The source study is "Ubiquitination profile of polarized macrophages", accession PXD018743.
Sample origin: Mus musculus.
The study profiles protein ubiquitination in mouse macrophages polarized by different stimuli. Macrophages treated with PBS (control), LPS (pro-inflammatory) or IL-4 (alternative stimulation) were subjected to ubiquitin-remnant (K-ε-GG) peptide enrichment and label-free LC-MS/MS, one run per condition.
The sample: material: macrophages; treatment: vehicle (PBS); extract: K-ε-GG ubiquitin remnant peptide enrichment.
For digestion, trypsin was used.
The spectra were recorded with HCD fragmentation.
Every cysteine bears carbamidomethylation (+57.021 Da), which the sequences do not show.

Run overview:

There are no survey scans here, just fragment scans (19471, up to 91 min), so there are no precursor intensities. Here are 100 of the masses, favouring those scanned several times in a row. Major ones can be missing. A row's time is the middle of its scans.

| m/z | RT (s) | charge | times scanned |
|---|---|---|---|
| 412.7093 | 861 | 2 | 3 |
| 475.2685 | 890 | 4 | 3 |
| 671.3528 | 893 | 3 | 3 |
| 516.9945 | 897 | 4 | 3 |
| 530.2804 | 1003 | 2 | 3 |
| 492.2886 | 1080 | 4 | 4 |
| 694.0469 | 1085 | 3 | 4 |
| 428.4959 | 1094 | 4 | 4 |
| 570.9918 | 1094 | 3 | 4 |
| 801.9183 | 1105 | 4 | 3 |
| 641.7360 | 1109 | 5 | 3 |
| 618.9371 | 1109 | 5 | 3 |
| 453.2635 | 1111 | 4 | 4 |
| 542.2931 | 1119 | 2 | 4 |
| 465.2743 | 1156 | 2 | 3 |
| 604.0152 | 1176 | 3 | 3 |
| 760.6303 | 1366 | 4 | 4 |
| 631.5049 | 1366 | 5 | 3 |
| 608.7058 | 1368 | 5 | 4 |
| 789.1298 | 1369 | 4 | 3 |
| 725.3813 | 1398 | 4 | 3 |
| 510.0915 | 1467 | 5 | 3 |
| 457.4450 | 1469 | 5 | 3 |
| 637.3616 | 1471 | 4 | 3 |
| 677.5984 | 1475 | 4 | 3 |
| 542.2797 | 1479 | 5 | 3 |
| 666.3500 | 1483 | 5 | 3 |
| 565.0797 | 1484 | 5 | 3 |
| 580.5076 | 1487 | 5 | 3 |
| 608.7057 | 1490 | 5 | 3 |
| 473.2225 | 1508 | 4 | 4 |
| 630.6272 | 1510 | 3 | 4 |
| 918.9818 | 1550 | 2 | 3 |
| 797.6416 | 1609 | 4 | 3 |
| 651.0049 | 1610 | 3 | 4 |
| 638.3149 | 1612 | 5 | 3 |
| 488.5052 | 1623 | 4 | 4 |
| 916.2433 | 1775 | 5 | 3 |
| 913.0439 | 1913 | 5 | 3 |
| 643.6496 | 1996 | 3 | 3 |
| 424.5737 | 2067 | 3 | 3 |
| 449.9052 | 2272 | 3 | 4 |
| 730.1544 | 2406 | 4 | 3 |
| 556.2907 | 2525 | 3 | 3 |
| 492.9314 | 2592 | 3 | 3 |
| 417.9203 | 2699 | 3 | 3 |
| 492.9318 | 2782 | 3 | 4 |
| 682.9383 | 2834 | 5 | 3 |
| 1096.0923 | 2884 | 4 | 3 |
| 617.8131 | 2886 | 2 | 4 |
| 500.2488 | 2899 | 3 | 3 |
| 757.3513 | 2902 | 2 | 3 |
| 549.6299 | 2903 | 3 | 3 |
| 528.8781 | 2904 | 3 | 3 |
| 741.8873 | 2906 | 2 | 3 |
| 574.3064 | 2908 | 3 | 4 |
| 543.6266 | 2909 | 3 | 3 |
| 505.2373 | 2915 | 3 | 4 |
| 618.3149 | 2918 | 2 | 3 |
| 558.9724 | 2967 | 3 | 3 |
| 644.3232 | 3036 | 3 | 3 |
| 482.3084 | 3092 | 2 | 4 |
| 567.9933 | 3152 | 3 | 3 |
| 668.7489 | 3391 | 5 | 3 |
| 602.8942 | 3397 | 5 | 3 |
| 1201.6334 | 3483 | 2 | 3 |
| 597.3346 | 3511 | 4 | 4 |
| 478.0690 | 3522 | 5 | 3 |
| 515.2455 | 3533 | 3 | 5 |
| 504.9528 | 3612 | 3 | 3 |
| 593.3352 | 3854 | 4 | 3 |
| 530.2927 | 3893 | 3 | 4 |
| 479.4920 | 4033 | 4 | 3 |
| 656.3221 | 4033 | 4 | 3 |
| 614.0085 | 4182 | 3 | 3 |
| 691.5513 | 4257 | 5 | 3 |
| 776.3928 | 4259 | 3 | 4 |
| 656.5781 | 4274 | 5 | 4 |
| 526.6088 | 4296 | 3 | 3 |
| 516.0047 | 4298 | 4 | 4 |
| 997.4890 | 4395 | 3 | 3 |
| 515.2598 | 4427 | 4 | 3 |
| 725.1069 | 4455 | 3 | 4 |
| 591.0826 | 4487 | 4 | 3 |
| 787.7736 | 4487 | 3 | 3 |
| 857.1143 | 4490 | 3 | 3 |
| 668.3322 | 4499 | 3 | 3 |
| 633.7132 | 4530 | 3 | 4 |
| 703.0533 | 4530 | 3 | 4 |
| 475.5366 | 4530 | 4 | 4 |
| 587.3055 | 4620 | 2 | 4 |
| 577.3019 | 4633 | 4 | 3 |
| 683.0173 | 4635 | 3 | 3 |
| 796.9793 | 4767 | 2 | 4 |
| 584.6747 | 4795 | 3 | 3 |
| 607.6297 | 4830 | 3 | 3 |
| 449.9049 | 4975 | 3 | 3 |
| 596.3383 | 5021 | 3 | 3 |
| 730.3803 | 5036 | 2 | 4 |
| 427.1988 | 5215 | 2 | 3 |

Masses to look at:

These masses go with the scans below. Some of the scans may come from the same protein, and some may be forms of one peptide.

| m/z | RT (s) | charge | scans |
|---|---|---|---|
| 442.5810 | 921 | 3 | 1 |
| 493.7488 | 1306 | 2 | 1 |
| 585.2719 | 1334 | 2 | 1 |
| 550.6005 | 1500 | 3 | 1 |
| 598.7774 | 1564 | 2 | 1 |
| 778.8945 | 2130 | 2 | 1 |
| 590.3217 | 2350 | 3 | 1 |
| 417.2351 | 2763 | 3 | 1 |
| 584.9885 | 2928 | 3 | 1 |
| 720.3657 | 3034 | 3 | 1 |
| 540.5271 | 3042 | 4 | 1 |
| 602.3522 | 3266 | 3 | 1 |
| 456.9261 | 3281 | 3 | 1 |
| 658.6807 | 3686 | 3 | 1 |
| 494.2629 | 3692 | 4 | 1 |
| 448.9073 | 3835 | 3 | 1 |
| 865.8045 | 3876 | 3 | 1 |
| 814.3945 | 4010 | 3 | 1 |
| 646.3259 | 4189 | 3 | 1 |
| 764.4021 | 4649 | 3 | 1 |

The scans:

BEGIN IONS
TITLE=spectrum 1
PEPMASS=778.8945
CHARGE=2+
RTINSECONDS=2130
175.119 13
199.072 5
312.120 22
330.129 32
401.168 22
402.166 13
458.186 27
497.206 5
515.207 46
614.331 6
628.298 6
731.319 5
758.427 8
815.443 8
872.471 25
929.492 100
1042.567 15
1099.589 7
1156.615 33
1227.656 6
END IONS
Peak assignments: 929.492 y10+ | 515.207 b6+ | 1156.615 y13+ | 330.129 b3+ | 458.186 b5+ | 872.471 y9+ | 312.120 b3-H2O+ | 401.168 b4+ | 1042.567 y11+ | 175.119 y1+ | 815.443 y8+ | 758.427 y7+ | 1099.589 y12+ | 1227.656 y14+ | 628.298 b7+ | 614.331 y14++ | 497.206 b6-H2O+
Ranking:
1. [Acetyl]-ASEAGGIGGGGGGGK[GG]IR (confidence 99%)
Protein: Nuclear pore complex protein Nup153 (Nup153, E9Q3G8)

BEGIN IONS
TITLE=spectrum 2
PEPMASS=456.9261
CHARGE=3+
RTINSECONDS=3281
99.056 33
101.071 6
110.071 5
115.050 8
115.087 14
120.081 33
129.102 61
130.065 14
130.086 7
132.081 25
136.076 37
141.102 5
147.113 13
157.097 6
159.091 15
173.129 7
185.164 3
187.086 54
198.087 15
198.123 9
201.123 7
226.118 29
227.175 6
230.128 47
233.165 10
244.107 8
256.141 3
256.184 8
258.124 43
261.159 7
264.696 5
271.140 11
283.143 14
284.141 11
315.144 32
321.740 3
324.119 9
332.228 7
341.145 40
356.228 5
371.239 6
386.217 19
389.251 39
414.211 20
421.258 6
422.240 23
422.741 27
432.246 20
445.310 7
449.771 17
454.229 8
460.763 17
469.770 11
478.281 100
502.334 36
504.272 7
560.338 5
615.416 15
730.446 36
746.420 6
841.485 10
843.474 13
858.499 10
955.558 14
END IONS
Peak assignments: 478.281 y7++ | 129.102 y1-H2O+ | 230.128 a2+ | 258.124 b2+ | 341.145 internal PQD | 389.251 y2+ | 730.446 y5+ | 502.334 y3+ | 315.144 b3+ | 414.211 b4+ | 386.217 a4+ | 615.416 y4+ | 159.091 Imm-W | 955.558 y7+ | 147.113 y1+ | 469.770 y7-NH3++ | 841.485 y6-NH3+ | 858.499 y6+ | 454.229 internal PQDL | 130.086 y1-NH3+ | 101.071 Imm-Q | 371.239 y2-H2O+
Ranking:
1. AWGVPQDLIK[GG]K (confidence 99%)
Protein: Deubiquitinating protein VCPIP1 (Vcpip1, Q8CDG3)
Further peaks fit a co-eluting peptide: KKLSVLFYPWKPTSK, 4+, precursor 456.27. Ions: 432.246 y4+ | 560.338 y5+ | 746.420 y6+ | 843.474 y7+

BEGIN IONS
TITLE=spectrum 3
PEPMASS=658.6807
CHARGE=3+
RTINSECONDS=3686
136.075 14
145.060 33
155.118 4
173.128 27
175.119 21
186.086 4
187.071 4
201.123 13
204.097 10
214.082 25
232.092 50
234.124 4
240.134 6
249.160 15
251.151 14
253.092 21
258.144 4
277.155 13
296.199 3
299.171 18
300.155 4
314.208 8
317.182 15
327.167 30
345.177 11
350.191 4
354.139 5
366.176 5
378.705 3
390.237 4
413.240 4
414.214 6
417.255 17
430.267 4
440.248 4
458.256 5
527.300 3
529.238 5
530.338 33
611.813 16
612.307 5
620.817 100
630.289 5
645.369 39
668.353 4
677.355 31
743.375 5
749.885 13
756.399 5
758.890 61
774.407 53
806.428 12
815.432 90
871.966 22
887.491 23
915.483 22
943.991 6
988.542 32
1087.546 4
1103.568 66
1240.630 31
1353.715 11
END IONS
Peak assignments: 620.817 y9++ | 815.432 y12++ | 1103.568 y8+ | 758.890 y11++ | 774.407 y5+ | 232.092 b3+ | 645.369 y4+ | 145.060 b2+ | 530.338 y3+ | 988.542 y7+ | 677.355 y10++ | 1240.630 y9+ | 327.167 b4-H2O+ | 173.128 internal SL-CO | 214.082 b3-H2O+ | 887.491 y6+ | 915.483 y14++ | 871.966 y13++ | 253.092 internal HD | 175.119 y1+ | 417.255 y2+ | 611.813 y9-H2O++ | 317.182 a4+ | 249.160 internal LY-CO | 136.075 Imm-Y | 251.151 internal LH | 277.155 internal LY | 749.885 y11-H2O++ | 201.123 internal SL | 806.428 y12-H2O++ | 1353.715 y10+ | 345.177 b4+ | 204.097 a3+ | 314.208 internal SLL | 943.991 y15++ | 414.214 internal YLH | 240.134 internal GSL-H2O | 366.176 internal LHD | 612.307 y9-NH3++ | 756.399 y5-H2O+ | 354.139 internal HDT | 529.238 internal YLHD | 458.256 b5+ | 440.248 b5-H2O+ | 390.237 internal LLY | 430.267 a5+ | 1087.546 b10+ | 668.353 y10-H2O++ | 258.144 internal GSL | 527.300 internal LYLH | 378.705 y5-H2O++ | 296.199 internal SLL-H2O
Ranking:
1. SGSLLYLHDTLEDIK[GG]R (confidence 99%)
Protein: Deubiquitinating protein VCPIP1 (Vcpip1, Q8CDG3)

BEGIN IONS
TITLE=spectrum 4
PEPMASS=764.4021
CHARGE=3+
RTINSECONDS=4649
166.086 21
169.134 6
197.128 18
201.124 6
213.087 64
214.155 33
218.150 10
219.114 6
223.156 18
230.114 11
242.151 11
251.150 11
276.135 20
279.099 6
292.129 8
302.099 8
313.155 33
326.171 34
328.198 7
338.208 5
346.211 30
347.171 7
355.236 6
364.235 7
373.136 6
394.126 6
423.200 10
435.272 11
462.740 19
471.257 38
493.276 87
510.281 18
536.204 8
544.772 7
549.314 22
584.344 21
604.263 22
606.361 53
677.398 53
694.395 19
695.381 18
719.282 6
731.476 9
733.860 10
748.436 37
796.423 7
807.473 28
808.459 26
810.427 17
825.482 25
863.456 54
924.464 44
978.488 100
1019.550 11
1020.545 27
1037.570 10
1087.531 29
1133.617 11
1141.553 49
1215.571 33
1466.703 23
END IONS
Peak assignments: 978.488 y9+ | 493.276 y4+ | 213.087 internal PD | 863.456 y8+ | 677.398 y6+ | 606.361 y5+ | 1141.553 y10+ | 471.257 internal LK[GG]D | 748.436 y7+ | 326.171 internal DIP | 214.155 a2+ | 346.211 y3+ | 807.473 b6-H2O+ | 1020.545 b8-NH3+ | 808.459 b6-NH3+ | 825.482 b6+ | 1466.703 y13+ | 604.263 internal PDLYD | 584.344 internal LLK[GG]D | 276.135 internal FQ | 694.395 b5-H2O+ | 510.281 b8-H2O++ | 242.151 b2+ | 1019.550 b8-H2O+ | 1133.617 b9-NH3+ | 218.150 y2+ | 1037.570 b8+ | 733.860 y13++ | 302.099 internal DDA | 347.171 internal FQA | 328.198 y3-H2O+ | 201.124 y2-NH3+ | 355.236 b3+ | 394.126 internal YDD | 373.136 internal DDAA | 279.099 internal YD | 338.208 b3-NH3+
Ranking:
1. QLLK[GG]DIPDLYDDAAIFQAK (confidence 99%)
Protein: Squalene monooxygenase (Sqle, P52019)

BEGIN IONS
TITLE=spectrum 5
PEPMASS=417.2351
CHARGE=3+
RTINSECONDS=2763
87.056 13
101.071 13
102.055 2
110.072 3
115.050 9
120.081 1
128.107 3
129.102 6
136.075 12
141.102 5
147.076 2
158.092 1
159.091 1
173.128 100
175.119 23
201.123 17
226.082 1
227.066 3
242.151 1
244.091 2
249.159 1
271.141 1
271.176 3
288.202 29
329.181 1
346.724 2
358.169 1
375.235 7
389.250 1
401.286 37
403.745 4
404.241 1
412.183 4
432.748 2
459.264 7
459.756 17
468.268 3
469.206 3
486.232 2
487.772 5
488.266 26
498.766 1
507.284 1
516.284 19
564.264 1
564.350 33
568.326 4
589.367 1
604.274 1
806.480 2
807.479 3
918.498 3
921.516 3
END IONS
Peak assignments: 173.128 a2+ | 401.286 y3+ | 564.350 y4+ | 288.202 y2+ | 175.119 y1+ | 516.284 y7-H2O++ | 201.123 b2+ | 101.071 Imm-Q | 136.075 Imm-Y | 403.745 y5++ | 271.176 y2-NH3+ | 921.516 y6+ | 806.480 y5+ | 244.091 internal QD | 486.232 internal QDK[GG] | 158.092 y1-NH3+ | 242.151 internal LQ | 329.181 b3+ | 358.169 internal DK[GG]
Ranking:
1. SLQDK[GG]YLLR (confidence 99%)
Protein: Deubiquitinating protein VCPIP1 (Vcpip1, Q8CDG3)

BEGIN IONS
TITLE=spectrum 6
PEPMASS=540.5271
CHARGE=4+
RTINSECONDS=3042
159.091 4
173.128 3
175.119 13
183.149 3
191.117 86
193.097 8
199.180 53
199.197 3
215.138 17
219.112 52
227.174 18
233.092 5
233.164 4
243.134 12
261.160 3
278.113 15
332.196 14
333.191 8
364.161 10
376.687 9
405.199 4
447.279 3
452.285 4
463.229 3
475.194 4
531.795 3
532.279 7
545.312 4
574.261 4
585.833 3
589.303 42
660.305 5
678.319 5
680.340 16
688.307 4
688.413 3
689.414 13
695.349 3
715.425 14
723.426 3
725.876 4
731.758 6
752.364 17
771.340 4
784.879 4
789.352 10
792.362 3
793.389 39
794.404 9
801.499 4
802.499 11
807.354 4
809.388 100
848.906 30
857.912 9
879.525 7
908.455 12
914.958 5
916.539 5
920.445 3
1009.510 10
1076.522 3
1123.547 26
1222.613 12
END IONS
Peak assignments: 809.388 y6+ | 191.117 a2+ | 199.180 internal LI-CO | 219.112 b2+ | 589.303 y4+ | 793.389 y13++ | 848.906 y14-H2O++ | 1123.547 y9+ | 227.174 internal LI | 215.138 internal IE-CO | 752.364 y5+ | 680.340 y11++ | 278.113 internal GYG | 332.196 b3+ | 175.119 y1+ | 243.134 internal IE | 908.455 y7+ | 1222.613 y10+ | 1009.510 y8+ | 364.161 internal PEH | 376.687 y5++ | 857.912 y14++ | 532.279 y3+ | 678.319 internal PEHVNT | 233.164 internal FL-CO | 784.879 y13-NH3++ | 405.199 y6++ | 261.160 internal FL | 463.229 internal YGK[GG] | 792.362 y6-NH3+
Ranking:
1. AFLIEPEHVNTVGYGK[GG]DR (confidence 99%)
Protein: Deubiquitinating protein VCPIP1 (Vcpip1, Q8CDG3)

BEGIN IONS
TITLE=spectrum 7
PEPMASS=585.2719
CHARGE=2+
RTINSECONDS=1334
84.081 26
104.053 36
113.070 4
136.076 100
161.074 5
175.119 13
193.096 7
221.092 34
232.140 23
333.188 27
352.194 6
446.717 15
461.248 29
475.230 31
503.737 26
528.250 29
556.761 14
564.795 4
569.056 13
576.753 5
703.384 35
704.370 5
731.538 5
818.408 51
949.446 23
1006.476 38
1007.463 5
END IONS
Peak assignments: 136.076 Imm-Y | 818.408 y6+ | 1006.476 y8+ | 104.053 Imm-M | 703.384 y5+ | 221.092 b2+ | 475.230 y7++ | 461.248 y4+ | 333.188 y3+ | 503.737 y8++ | 232.140 y2+ | 949.446 y7+ | 175.119 y1+ | 193.096 a2+ | 352.194 y5++ | 576.753 prec-NH3++
Ranking:
1. YGMDK[GG]QTGR (confidence 99%)
Protein: Deubiquitinating protein VCPIP1 (Vcpip1, Q8CDG3)

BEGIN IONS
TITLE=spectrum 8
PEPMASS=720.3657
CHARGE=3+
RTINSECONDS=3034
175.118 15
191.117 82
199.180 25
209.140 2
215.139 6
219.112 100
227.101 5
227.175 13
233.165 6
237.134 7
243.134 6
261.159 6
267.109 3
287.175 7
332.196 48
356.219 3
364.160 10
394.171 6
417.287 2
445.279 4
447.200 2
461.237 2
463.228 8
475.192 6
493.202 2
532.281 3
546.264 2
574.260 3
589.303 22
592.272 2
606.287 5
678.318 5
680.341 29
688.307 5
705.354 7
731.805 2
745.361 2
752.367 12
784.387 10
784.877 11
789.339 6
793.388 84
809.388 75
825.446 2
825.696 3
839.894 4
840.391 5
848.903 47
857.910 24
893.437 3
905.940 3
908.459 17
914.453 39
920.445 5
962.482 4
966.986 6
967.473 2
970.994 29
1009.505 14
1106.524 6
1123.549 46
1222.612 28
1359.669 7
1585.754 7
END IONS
Same neutral mass as scan 6, at another charge and at about the same time. The peaks in common include scan 6's y6+, y7+, y8+, y9+, y10+, y11++, y13++ and y14++.
Peak assignments: 219.112 b2+ | 793.388 y13++ | 191.117 a2+ | 809.388 y6+ | 332.196 b3+ | 848.903 y14-H2O++ | 1123.549 y9+ | 914.453 y15++ | 680.341 y11++ | 970.994 y16++ | 1222.612 y10+ | 199.180 internal LI-CO | 857.910 y14++ | 589.303 y4+ | 908.459 y7+ | 175.118 y1+ | 1009.505 y8+ | 227.175 internal LI | 752.367 y5+ | 784.877 y13-NH3++ | 364.160 internal PEH | 784.387 y13-H2O++ | 463.228 internal YGK[GG] | 1359.669 y11+ | 1585.754 y13+ | 237.134 internal HV | 233.165 internal FL-CO | 215.139 internal IE-CO | 1106.524 y9-NH3+ | 261.159 internal FL | 243.134 internal IE | 678.318 internal PEHVNT | 227.101 internal EP | 962.482 y16-NH3++ | 445.279 b4+ | 356.219 internal LIE | 267.109 internal EH | 532.281 y3+ | 905.940 y15-NH3++ | 493.202 internal EPEH | 417.287 a4+ | 209.140 internal HV-CO
Ranking:
1. AFLIEPEHVNTVGYGK[GG]DR (confidence 99%)
Protein: Deubiquitinating protein VCPIP1 (Vcpip1, Q8CDG3)

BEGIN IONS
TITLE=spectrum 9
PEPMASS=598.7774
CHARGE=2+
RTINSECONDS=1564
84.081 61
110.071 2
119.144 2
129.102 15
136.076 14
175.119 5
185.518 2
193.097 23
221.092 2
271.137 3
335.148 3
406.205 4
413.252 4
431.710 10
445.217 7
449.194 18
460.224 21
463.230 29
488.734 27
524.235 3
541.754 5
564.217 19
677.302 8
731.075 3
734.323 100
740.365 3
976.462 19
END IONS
Peak assignments: 734.323 y6+ | 463.230 b3+ | 488.734 y7++ | 193.097 a2+ | 564.217 y4+ | 976.462 y7+ | 449.194 y3+ | 136.076 Imm-Y | 431.710 b7++ | 677.302 y5+ | 445.217 b3-H2O+ | 175.119 y1+ | 406.205 internal YK[GG] | 413.252 internal K[GG]GL | 335.148 y2+ | 221.092 b2+
Ranking:
1. GYK[GG]GLDNCR (confidence 99%)
Protein: Pyroglutamyl-peptidase 1 (Pgpep1, Q9ESW8)

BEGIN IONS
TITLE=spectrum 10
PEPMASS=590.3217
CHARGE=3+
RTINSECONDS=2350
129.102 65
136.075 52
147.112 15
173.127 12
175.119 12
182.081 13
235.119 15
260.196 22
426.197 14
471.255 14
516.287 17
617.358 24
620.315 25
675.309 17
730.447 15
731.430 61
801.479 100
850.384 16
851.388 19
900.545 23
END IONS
Peak assignments: 801.479 y6+ | 129.102 y1-H2O+ | 620.315 b7+ | 617.358 y4+ | 900.545 y7+ | 260.196 y2+ | 851.388 b9-H2O+ isotope | 850.384 b9-H2O+ | 235.119 b2+ | 147.112 y1+ | 730.447 y5+ | 471.255 internal LK[GG]D
Ranking:
1. HPLTGGGM[Oxidation]TVALK[GG]DIK at M+1 (confidence 99%)
Protein: Squalene monooxygenase (Sqle, P52019)

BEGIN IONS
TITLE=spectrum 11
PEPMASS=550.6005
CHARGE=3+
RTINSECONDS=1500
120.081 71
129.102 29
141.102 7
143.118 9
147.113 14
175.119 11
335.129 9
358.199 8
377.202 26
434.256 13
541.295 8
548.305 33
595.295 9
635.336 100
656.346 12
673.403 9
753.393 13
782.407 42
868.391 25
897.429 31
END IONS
Peak assignments: 635.336 y6+ | 120.081 Imm-F | 782.407 y7+ | 548.305 y5+ | 897.429 y8+ | 129.102 y1-H2O+ | 868.391 b7+ | 147.113 y1+ | 595.295 b4+
Ranking:
1. K[GG]HNTGTDFSNSSIK (confidence 99%)
Protein: Deubiquitinating protein VCPIP1 (Vcpip1, Q8CDG3)

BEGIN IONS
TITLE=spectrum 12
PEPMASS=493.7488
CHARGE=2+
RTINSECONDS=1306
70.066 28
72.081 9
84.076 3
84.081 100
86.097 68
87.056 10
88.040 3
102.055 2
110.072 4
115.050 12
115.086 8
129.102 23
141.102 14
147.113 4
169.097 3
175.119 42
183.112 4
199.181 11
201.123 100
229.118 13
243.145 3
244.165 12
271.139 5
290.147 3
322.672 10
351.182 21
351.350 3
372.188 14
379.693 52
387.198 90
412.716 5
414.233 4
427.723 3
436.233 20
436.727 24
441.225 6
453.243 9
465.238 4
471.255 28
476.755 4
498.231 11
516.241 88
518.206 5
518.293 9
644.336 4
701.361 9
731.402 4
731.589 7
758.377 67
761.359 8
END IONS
Peak assignments: 201.123 a2+ | 387.198 y3+ | 516.241 y4+ | 86.097 Imm-L/I | 758.377 y5+ | 379.693 y5++ | 175.119 y1+ | 471.255 b3+ | 70.066 Imm-P | 436.233 y6++ | 372.188 internal K[GG]E | 229.118 b2+ | 498.231 y4-H2O+ | 453.243 b3-H2O+ | 290.147 y2+ | 88.040 a1+ | 427.723 y6-NH3++ | 102.055 Imm-E
Ranking:
1. DLK[GG]EPDR (confidence 99%)
Protein: Squalene monooxygenase (Sqle, P52019)

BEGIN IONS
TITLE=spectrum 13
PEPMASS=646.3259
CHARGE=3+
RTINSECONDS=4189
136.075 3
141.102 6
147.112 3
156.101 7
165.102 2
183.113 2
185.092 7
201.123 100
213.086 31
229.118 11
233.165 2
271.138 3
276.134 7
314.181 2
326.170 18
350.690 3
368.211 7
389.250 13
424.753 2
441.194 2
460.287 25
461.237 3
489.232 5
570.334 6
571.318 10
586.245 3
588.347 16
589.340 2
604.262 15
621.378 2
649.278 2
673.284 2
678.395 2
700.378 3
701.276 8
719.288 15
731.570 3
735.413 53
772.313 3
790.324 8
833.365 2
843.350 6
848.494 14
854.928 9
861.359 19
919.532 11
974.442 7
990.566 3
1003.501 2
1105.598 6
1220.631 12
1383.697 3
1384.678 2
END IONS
Peak assignments: 201.123 a2+ | 735.413 y5+ | 213.086 internal PD | 460.287 y3+ | 326.170 b3+ | 588.347 y4+ | 604.262 internal PDLYD | 719.288 internal PDLYDD | 848.494 y6+ | 389.250 y2+ | 1220.631 y10+ | 919.532 y7+ | 229.118 b2+ | 571.318 y4-NH3+ | 854.928 y14++ | 185.092 internal PD-CO | 276.134 internal FQ | 368.211 y5++ | 1105.598 y9+ | 570.334 y4-H2O+ | 489.232 internal PDLY | 1383.697 y11+ | 136.075 Imm-Y | 990.566 y8+ | 147.112 y1+ | 424.753 y6++ | 441.194 b4+ | 314.181 internal AK[GG]
Ranking:
1. DIPDLYDDAAIFQAK[GG]K (confidence 99%)
Protein: Squalene monooxygenase (Sqle, P52019)

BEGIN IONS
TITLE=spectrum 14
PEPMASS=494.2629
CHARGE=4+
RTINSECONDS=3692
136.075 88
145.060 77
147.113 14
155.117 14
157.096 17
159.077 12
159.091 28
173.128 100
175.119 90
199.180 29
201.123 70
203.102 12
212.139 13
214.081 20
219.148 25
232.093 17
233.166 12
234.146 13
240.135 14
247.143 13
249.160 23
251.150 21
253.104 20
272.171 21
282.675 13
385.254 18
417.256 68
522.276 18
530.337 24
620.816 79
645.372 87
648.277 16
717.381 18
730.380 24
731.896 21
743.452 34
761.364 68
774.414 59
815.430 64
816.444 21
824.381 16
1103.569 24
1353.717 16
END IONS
The same neutral mass as scan 3, in a different charge state and at about the same time. Shared peaks include scan 3's y2+, y3+, y4+, y5+, y8+, y9++, y10+ and y12++.
Peak assignments: 173.128 internal SL-CO | 175.119 y1+ | 136.075 Imm-Y | 645.372 y4+ | 620.816 y9++ | 145.060 b2+ | 201.123 internal SL | 417.256 y2+ | 815.430 y12++ | 774.414 y5+ | 1103.569 y8+ | 530.337 y3+ | 251.150 internal LH | 214.081 b3-H2O+ | 232.093 b3+ | 1353.717 y10+
Ranking:
1. SGSLLYLHDTLEDIK[GG]R (confidence 99%)
Protein: Deubiquitinating protein VCPIP1 (Vcpip1, Q8CDG3)

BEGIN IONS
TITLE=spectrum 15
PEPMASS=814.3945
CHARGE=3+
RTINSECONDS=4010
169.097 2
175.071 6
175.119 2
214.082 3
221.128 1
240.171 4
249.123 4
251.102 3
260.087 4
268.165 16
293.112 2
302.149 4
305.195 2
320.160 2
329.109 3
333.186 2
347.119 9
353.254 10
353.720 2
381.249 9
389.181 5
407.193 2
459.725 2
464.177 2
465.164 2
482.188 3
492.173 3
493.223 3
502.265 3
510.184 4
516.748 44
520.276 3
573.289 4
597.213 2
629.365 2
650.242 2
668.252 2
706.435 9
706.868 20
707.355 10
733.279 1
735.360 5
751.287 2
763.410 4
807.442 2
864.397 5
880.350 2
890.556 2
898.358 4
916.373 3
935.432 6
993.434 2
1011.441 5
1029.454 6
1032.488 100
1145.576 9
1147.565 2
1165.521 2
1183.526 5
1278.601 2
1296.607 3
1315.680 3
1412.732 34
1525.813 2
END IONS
Peak assignments: 1032.488 y8+ | 516.748 y8++ | 1412.732 y12+ | 706.868 y12++ | 268.165 internal LPG | 347.119 b4+ | 381.249 internal LPGL | 1145.576 y9+ | 175.071 b2+ | 935.432 y7+ | 1029.454 b10+ | 1011.441 b10-H2O+ | 735.360 y5+ | 864.397 y6+ | 1183.526 b12+ | 763.410 y13++ | 302.149 internal ATF-H2O | 573.289 y9++ | 510.184 b5+ | 249.123 internal TF | 898.358 b9-H2O+ | 260.087 internal SGD | 482.188 a5+ | 916.373 b9+ | 1296.607 b13+ | 1315.680 y11+ | 492.173 b5-H2O+ | 214.082 b3-H2O+ | 329.109 b4-H2O+ | 493.223 y4+ | 251.102 internal YS | 169.097 internal PA | 751.287 b8-H2O+ | 407.193 internal SATF | 320.160 internal ATF | 650.242 b7-H2O+ | 1525.813 y13+ | 597.213 b6+ | 175.119 y1+ | 1278.601 b13-H2O+ | 1165.521 b12-H2O+ | 333.186 y3+ | 668.252 b7+ | 221.128 internal TF-CO
Ranking:
1. SSGDYSATFLPGLIPAEK[GG]CTGR (confidence 99%)
Protein: Deubiquitinating protein VCPIP1 (Vcpip1, Q8CDG3)

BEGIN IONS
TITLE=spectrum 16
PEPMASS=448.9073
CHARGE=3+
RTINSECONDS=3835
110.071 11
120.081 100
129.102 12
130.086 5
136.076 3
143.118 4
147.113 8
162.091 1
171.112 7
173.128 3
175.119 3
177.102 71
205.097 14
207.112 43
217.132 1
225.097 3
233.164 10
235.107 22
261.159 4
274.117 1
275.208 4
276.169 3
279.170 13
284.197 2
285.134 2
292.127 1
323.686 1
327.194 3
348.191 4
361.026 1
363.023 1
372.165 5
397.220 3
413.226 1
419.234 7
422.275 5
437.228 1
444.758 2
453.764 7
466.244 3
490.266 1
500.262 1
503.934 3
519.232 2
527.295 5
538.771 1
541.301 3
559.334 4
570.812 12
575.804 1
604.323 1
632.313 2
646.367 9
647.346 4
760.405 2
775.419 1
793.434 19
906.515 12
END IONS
Peak assignments: 120.081 Imm-F | 177.102 a2+ | 207.112 internal FS-CO | 235.107 internal FS | 793.434 y6+ | 205.097 b2+ | 129.102 y1-H2O+ | 906.515 y7+ | 570.812 y9++ | 110.071 Imm-H | 233.164 internal FL-CO | 646.367 y5+ | 147.113 y1+ | 453.764 y7++ | 372.165 internal FSH | 130.086 y1-NH3+ | 527.295 y8++ | 422.275 y3+ | 275.208 y2+ | 348.191 internal SFL | 559.334 y4+ | 261.159 internal FL | 397.220 y6++ | 276.169 internal FK | 225.097 internal SH | 285.134 internal HF | 519.232 internal FSHF | 444.758 y7-H2O++ | 274.117 b3-H2O+ | 413.226 internal HFK | 292.127 b3+ | 775.419 y6-H2O+ | 500.262 internal SHFK | 323.686 y5++
Ranking:
1. GFSFLFSHFKK (confidence 99%)
Protein: Ral GTPase-activating protein subunit alpha-1 (Ralgapa1, Q6GYP7)

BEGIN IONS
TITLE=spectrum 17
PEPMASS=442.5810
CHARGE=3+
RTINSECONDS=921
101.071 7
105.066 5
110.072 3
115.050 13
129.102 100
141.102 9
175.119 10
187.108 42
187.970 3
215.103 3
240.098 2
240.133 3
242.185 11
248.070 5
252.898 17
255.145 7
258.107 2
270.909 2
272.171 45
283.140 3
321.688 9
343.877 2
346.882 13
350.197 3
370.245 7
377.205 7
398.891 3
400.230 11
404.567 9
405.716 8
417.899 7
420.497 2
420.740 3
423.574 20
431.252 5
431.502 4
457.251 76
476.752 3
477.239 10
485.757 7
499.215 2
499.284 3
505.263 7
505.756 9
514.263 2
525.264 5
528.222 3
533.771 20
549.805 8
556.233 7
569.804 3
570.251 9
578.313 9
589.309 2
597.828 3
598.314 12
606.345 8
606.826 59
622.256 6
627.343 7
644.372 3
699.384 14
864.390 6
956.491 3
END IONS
Peak assignments: 457.251 y4+ | 606.826 y9++ | 272.171 y2+ | 533.771 y8-H2O++ | 699.384 y5+ | 598.314 y9-NH3++ | 242.185 b2+ | 400.230 y3+ | 175.119 y1+ | 405.716 y6-NH3++ | 627.343 b5+ | 255.145 y2-NH3+ | 101.071 Imm-Q | 370.245 b3+ | 283.140 internal GQP | 350.197 y5++ | 956.491 y7+ | 499.284 b4+ | 597.828 y9-H2O++ | 258.107 internal QE | 514.263 internal KQEQ | 240.098 internal QE-H2O
Ranking:
1. LKQEQK[GG]GQPR (confidence 99%)
Protein: Deubiquitinating protein VCPIP1 (Vcpip1, Q8CDG3)

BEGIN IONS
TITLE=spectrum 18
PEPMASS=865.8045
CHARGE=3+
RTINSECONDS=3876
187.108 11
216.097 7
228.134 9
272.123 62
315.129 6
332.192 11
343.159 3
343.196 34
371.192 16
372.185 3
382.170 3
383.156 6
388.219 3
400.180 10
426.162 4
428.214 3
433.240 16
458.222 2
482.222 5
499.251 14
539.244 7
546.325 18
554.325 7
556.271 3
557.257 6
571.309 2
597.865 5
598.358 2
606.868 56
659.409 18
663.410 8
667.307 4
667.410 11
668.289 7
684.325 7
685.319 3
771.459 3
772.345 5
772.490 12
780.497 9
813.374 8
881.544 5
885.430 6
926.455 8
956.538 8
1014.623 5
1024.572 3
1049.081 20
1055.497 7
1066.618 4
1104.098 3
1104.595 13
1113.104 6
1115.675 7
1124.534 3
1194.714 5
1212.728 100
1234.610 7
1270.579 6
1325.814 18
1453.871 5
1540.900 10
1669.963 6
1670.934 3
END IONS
Peak assignments: 1212.728 y10+ | 272.123 b3+ | 606.868 y10++ | 343.196 a4+ | 1049.081 y18++ | 1325.814 y11+ | 546.325 y5+ | 659.409 y6+ | 433.240 y4+ | 371.192 b4+ | 499.251 b5+ | 1104.595 y19-NH3++ | 772.490 y7+ | 332.192 y3+ | 667.410 internal PTK[GG]II | 400.180 internal GDVQ | 1540.900 y13+ | 780.497 internal PTK[GG]IIL | 228.134 internal VQ | 663.410 y11++ | 813.374 b8+ | 956.538 y16++ | 926.455 b9+ | 1115.675 y9+ | 216.097 internal SQ | 684.325 b7+ | 1055.497 b10+ | 554.325 internal LPTK[GG] | 539.244 b6-NH3+ | 1270.579 b12+ | 1113.104 y19++ | 315.129 internal GQE | 1194.714 y10-H2O+ | 597.865 y10-H2O++ | 1014.623 y8+ | 482.222 b5-NH3+ | 1453.871 y12+ | 667.307 b7-NH3+ | 1104.098 y19-H2O++ | 343.159 internal DVQ | 428.214 internal GQEL | 556.271 b6+ | 598.358 y10-NH3++ | 458.222 internal LESQ
Ranking:
1. VGDVQGQELESQLPTK[GG]IILTGQK (confidence 99%)
Protein: Deubiquitinating protein VCPIP1 (Vcpip1, Q8CDG3)

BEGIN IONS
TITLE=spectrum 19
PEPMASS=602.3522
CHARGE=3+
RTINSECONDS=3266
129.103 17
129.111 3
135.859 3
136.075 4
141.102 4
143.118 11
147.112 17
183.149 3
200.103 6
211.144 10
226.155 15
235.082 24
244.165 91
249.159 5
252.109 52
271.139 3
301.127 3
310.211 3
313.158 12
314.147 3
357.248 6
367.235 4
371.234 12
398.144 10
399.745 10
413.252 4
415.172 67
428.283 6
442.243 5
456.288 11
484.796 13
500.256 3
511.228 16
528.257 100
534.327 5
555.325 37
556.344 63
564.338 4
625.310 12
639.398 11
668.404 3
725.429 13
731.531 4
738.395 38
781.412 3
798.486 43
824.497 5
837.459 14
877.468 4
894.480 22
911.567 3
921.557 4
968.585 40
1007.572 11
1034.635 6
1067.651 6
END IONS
Peak assignments: 528.257 b4+ | 244.165 y2+ | 415.172 b3+ | 556.344 y6+ | 252.109 b2+ | 798.486 y7+ | 968.585 y9+ | 738.395 b6+ | 235.082 b2-NH3+ | 894.480 b8+ | 129.103 y1-H2O+ | 147.112 y1+ | 511.228 b4-NH3+ | 226.155 y2-H2O+ | 837.459 b7+ | 484.796 y9++ | 625.310 b5+ | 313.158 b5++ | 456.288 y8++ | 1007.572 b9+ | 639.398 y12++ | 399.745 y7++ | 211.144 internal IP | 398.144 b3-NH3+ | 428.283 y4+ | 357.248 y3+ | 1067.651 y10+ | 200.103 internal GAA | 534.327 y10++ | 442.243 internal K[GG]GAA | 136.075 Imm-Y | 367.235 internal PLVG | 564.338 y15+++ | 877.468 b8-NH3+ | 413.252 internal GIK[GG] | 911.567 y8+ | 183.149 internal IP-CO | 301.127 internal HY | 310.211 internal PLV
Ranking:
1. NHYIPLVGIK[GG]GAALPK (confidence 99%)
Protein: Deubiquitinating protein VCPIP1 (Vcpip1, Q8CDG3)

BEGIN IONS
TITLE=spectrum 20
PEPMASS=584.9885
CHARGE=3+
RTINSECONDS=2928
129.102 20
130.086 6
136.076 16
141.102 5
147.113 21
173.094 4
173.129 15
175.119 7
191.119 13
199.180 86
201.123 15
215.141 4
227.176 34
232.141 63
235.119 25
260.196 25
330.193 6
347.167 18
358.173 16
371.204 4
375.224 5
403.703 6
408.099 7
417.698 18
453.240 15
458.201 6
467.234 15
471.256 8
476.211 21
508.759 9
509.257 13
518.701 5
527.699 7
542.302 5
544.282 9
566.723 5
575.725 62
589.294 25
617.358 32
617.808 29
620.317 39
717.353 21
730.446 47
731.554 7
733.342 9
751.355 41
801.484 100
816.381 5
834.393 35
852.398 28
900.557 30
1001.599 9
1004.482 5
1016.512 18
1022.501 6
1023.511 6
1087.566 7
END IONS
Peak assignments: 801.484 y6+ | 730.446 y5+ | 751.355 b8+ | 620.317 b7+ | 834.393 b9-H2O+ | 617.358 y4+ | 900.557 y7+ | 852.398 b9+ | 235.119 b2+ | 260.196 y2+ | 147.113 y1+ | 129.102 y1-H2O+ | 417.698 b9-H2O++ | 358.173 internal K[GG]D | 173.129 internal TV-CO | 201.123 internal TV | 467.234 b10-H2O++ | 733.342 b8-H2O+ | 1001.599 y8+ | 471.256 internal LK[GG]D | 330.193 b3-H2O+ | 1023.511 b11+ isotope | 1022.501 b11+ | 130.086 y1-NH3+ | 375.224 y3+ | 215.141 internal LT
Ranking:
1. HPLTGGGMTVALK[GG]DIK at M+1 (confidence 99%)
Protein: Squalene monooxygenase (Sqle, P52019)

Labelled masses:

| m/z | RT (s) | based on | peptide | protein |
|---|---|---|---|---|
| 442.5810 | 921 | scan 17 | LKQEQK[GG]GQPR | Vcpip1 |
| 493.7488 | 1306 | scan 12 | DLK[GG]EPDR | Sqle |
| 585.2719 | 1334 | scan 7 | YGMDK[GG]QTGR | Vcpip1 |
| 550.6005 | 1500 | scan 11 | K[GG]HNTGTDFSNSSIK | Vcpip1 |
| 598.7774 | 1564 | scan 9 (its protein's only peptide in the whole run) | GYK[GG]GLDNCR | Pgpep1 (rests on one peptide) |
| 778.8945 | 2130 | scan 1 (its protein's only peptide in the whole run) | [Acetyl]-ASEAGGIGGGGGGGK[GG]IR | Nup153 (rests on one peptide) |
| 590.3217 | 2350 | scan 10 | HPLTGGGM[Oxidation]TVALK[GG]DIK at M+1 | Sqle |
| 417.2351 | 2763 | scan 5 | SLQDK[GG]YLLR | Vcpip1 |
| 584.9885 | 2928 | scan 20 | HPLTGGGMTVALK[GG]DIK at M+1 | Sqle |
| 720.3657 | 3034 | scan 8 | AFLIEPEHVNTVGYGK[GG]DR | Vcpip1 |
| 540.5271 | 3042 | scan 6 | AFLIEPEHVNTVGYGK[GG]DR | Vcpip1 |
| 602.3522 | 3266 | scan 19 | NHYIPLVGIK[GG]GAALPK | Vcpip1 |
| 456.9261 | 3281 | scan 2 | AWGVPQDLIK[GG]K | Vcpip1 |
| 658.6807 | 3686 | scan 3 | SGSLLYLHDTLEDIK[GG]R | Vcpip1 |
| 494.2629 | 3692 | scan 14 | SGSLLYLHDTLEDIK[GG]R | Vcpip1 |
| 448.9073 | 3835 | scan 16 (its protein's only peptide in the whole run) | GFSFLFSHFKK | Ralgapa1 (rests on one peptide) |
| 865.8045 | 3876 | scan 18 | VGDVQGQELESQLPTK[GG]IILTGQK | Vcpip1 |
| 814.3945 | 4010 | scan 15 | SSGDYSATFLPGLIPAEK[GG]CTGR | Vcpip1 |
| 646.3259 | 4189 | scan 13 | DIPDLYDDAAIFQAK[GG]K | Sqle |
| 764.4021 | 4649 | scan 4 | QLLK[GG]DIPDLYDDAAIFQAK | Sqle |

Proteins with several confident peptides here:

- Scans 2, 3, 5, 6, 7, 8, 11, 14, 15, 17, 18 and 19: 10 peptides of Deubiquitinating protein VCPIP1 (Vcpip1, Q8CDG3). These scans cover residues 136-144, 166-199, 313-334, 352-367, 376-386, 403-411, 675-697, 734-743 and 1052-1065 of its 1220 residues.
- Scans 4, 10, 12, 13 and 20: 4 peptides of Squalene monooxygenase (Sqle, P52019). These scans cover residues 153-159, 412-427 and 431-450 of its 572 residues.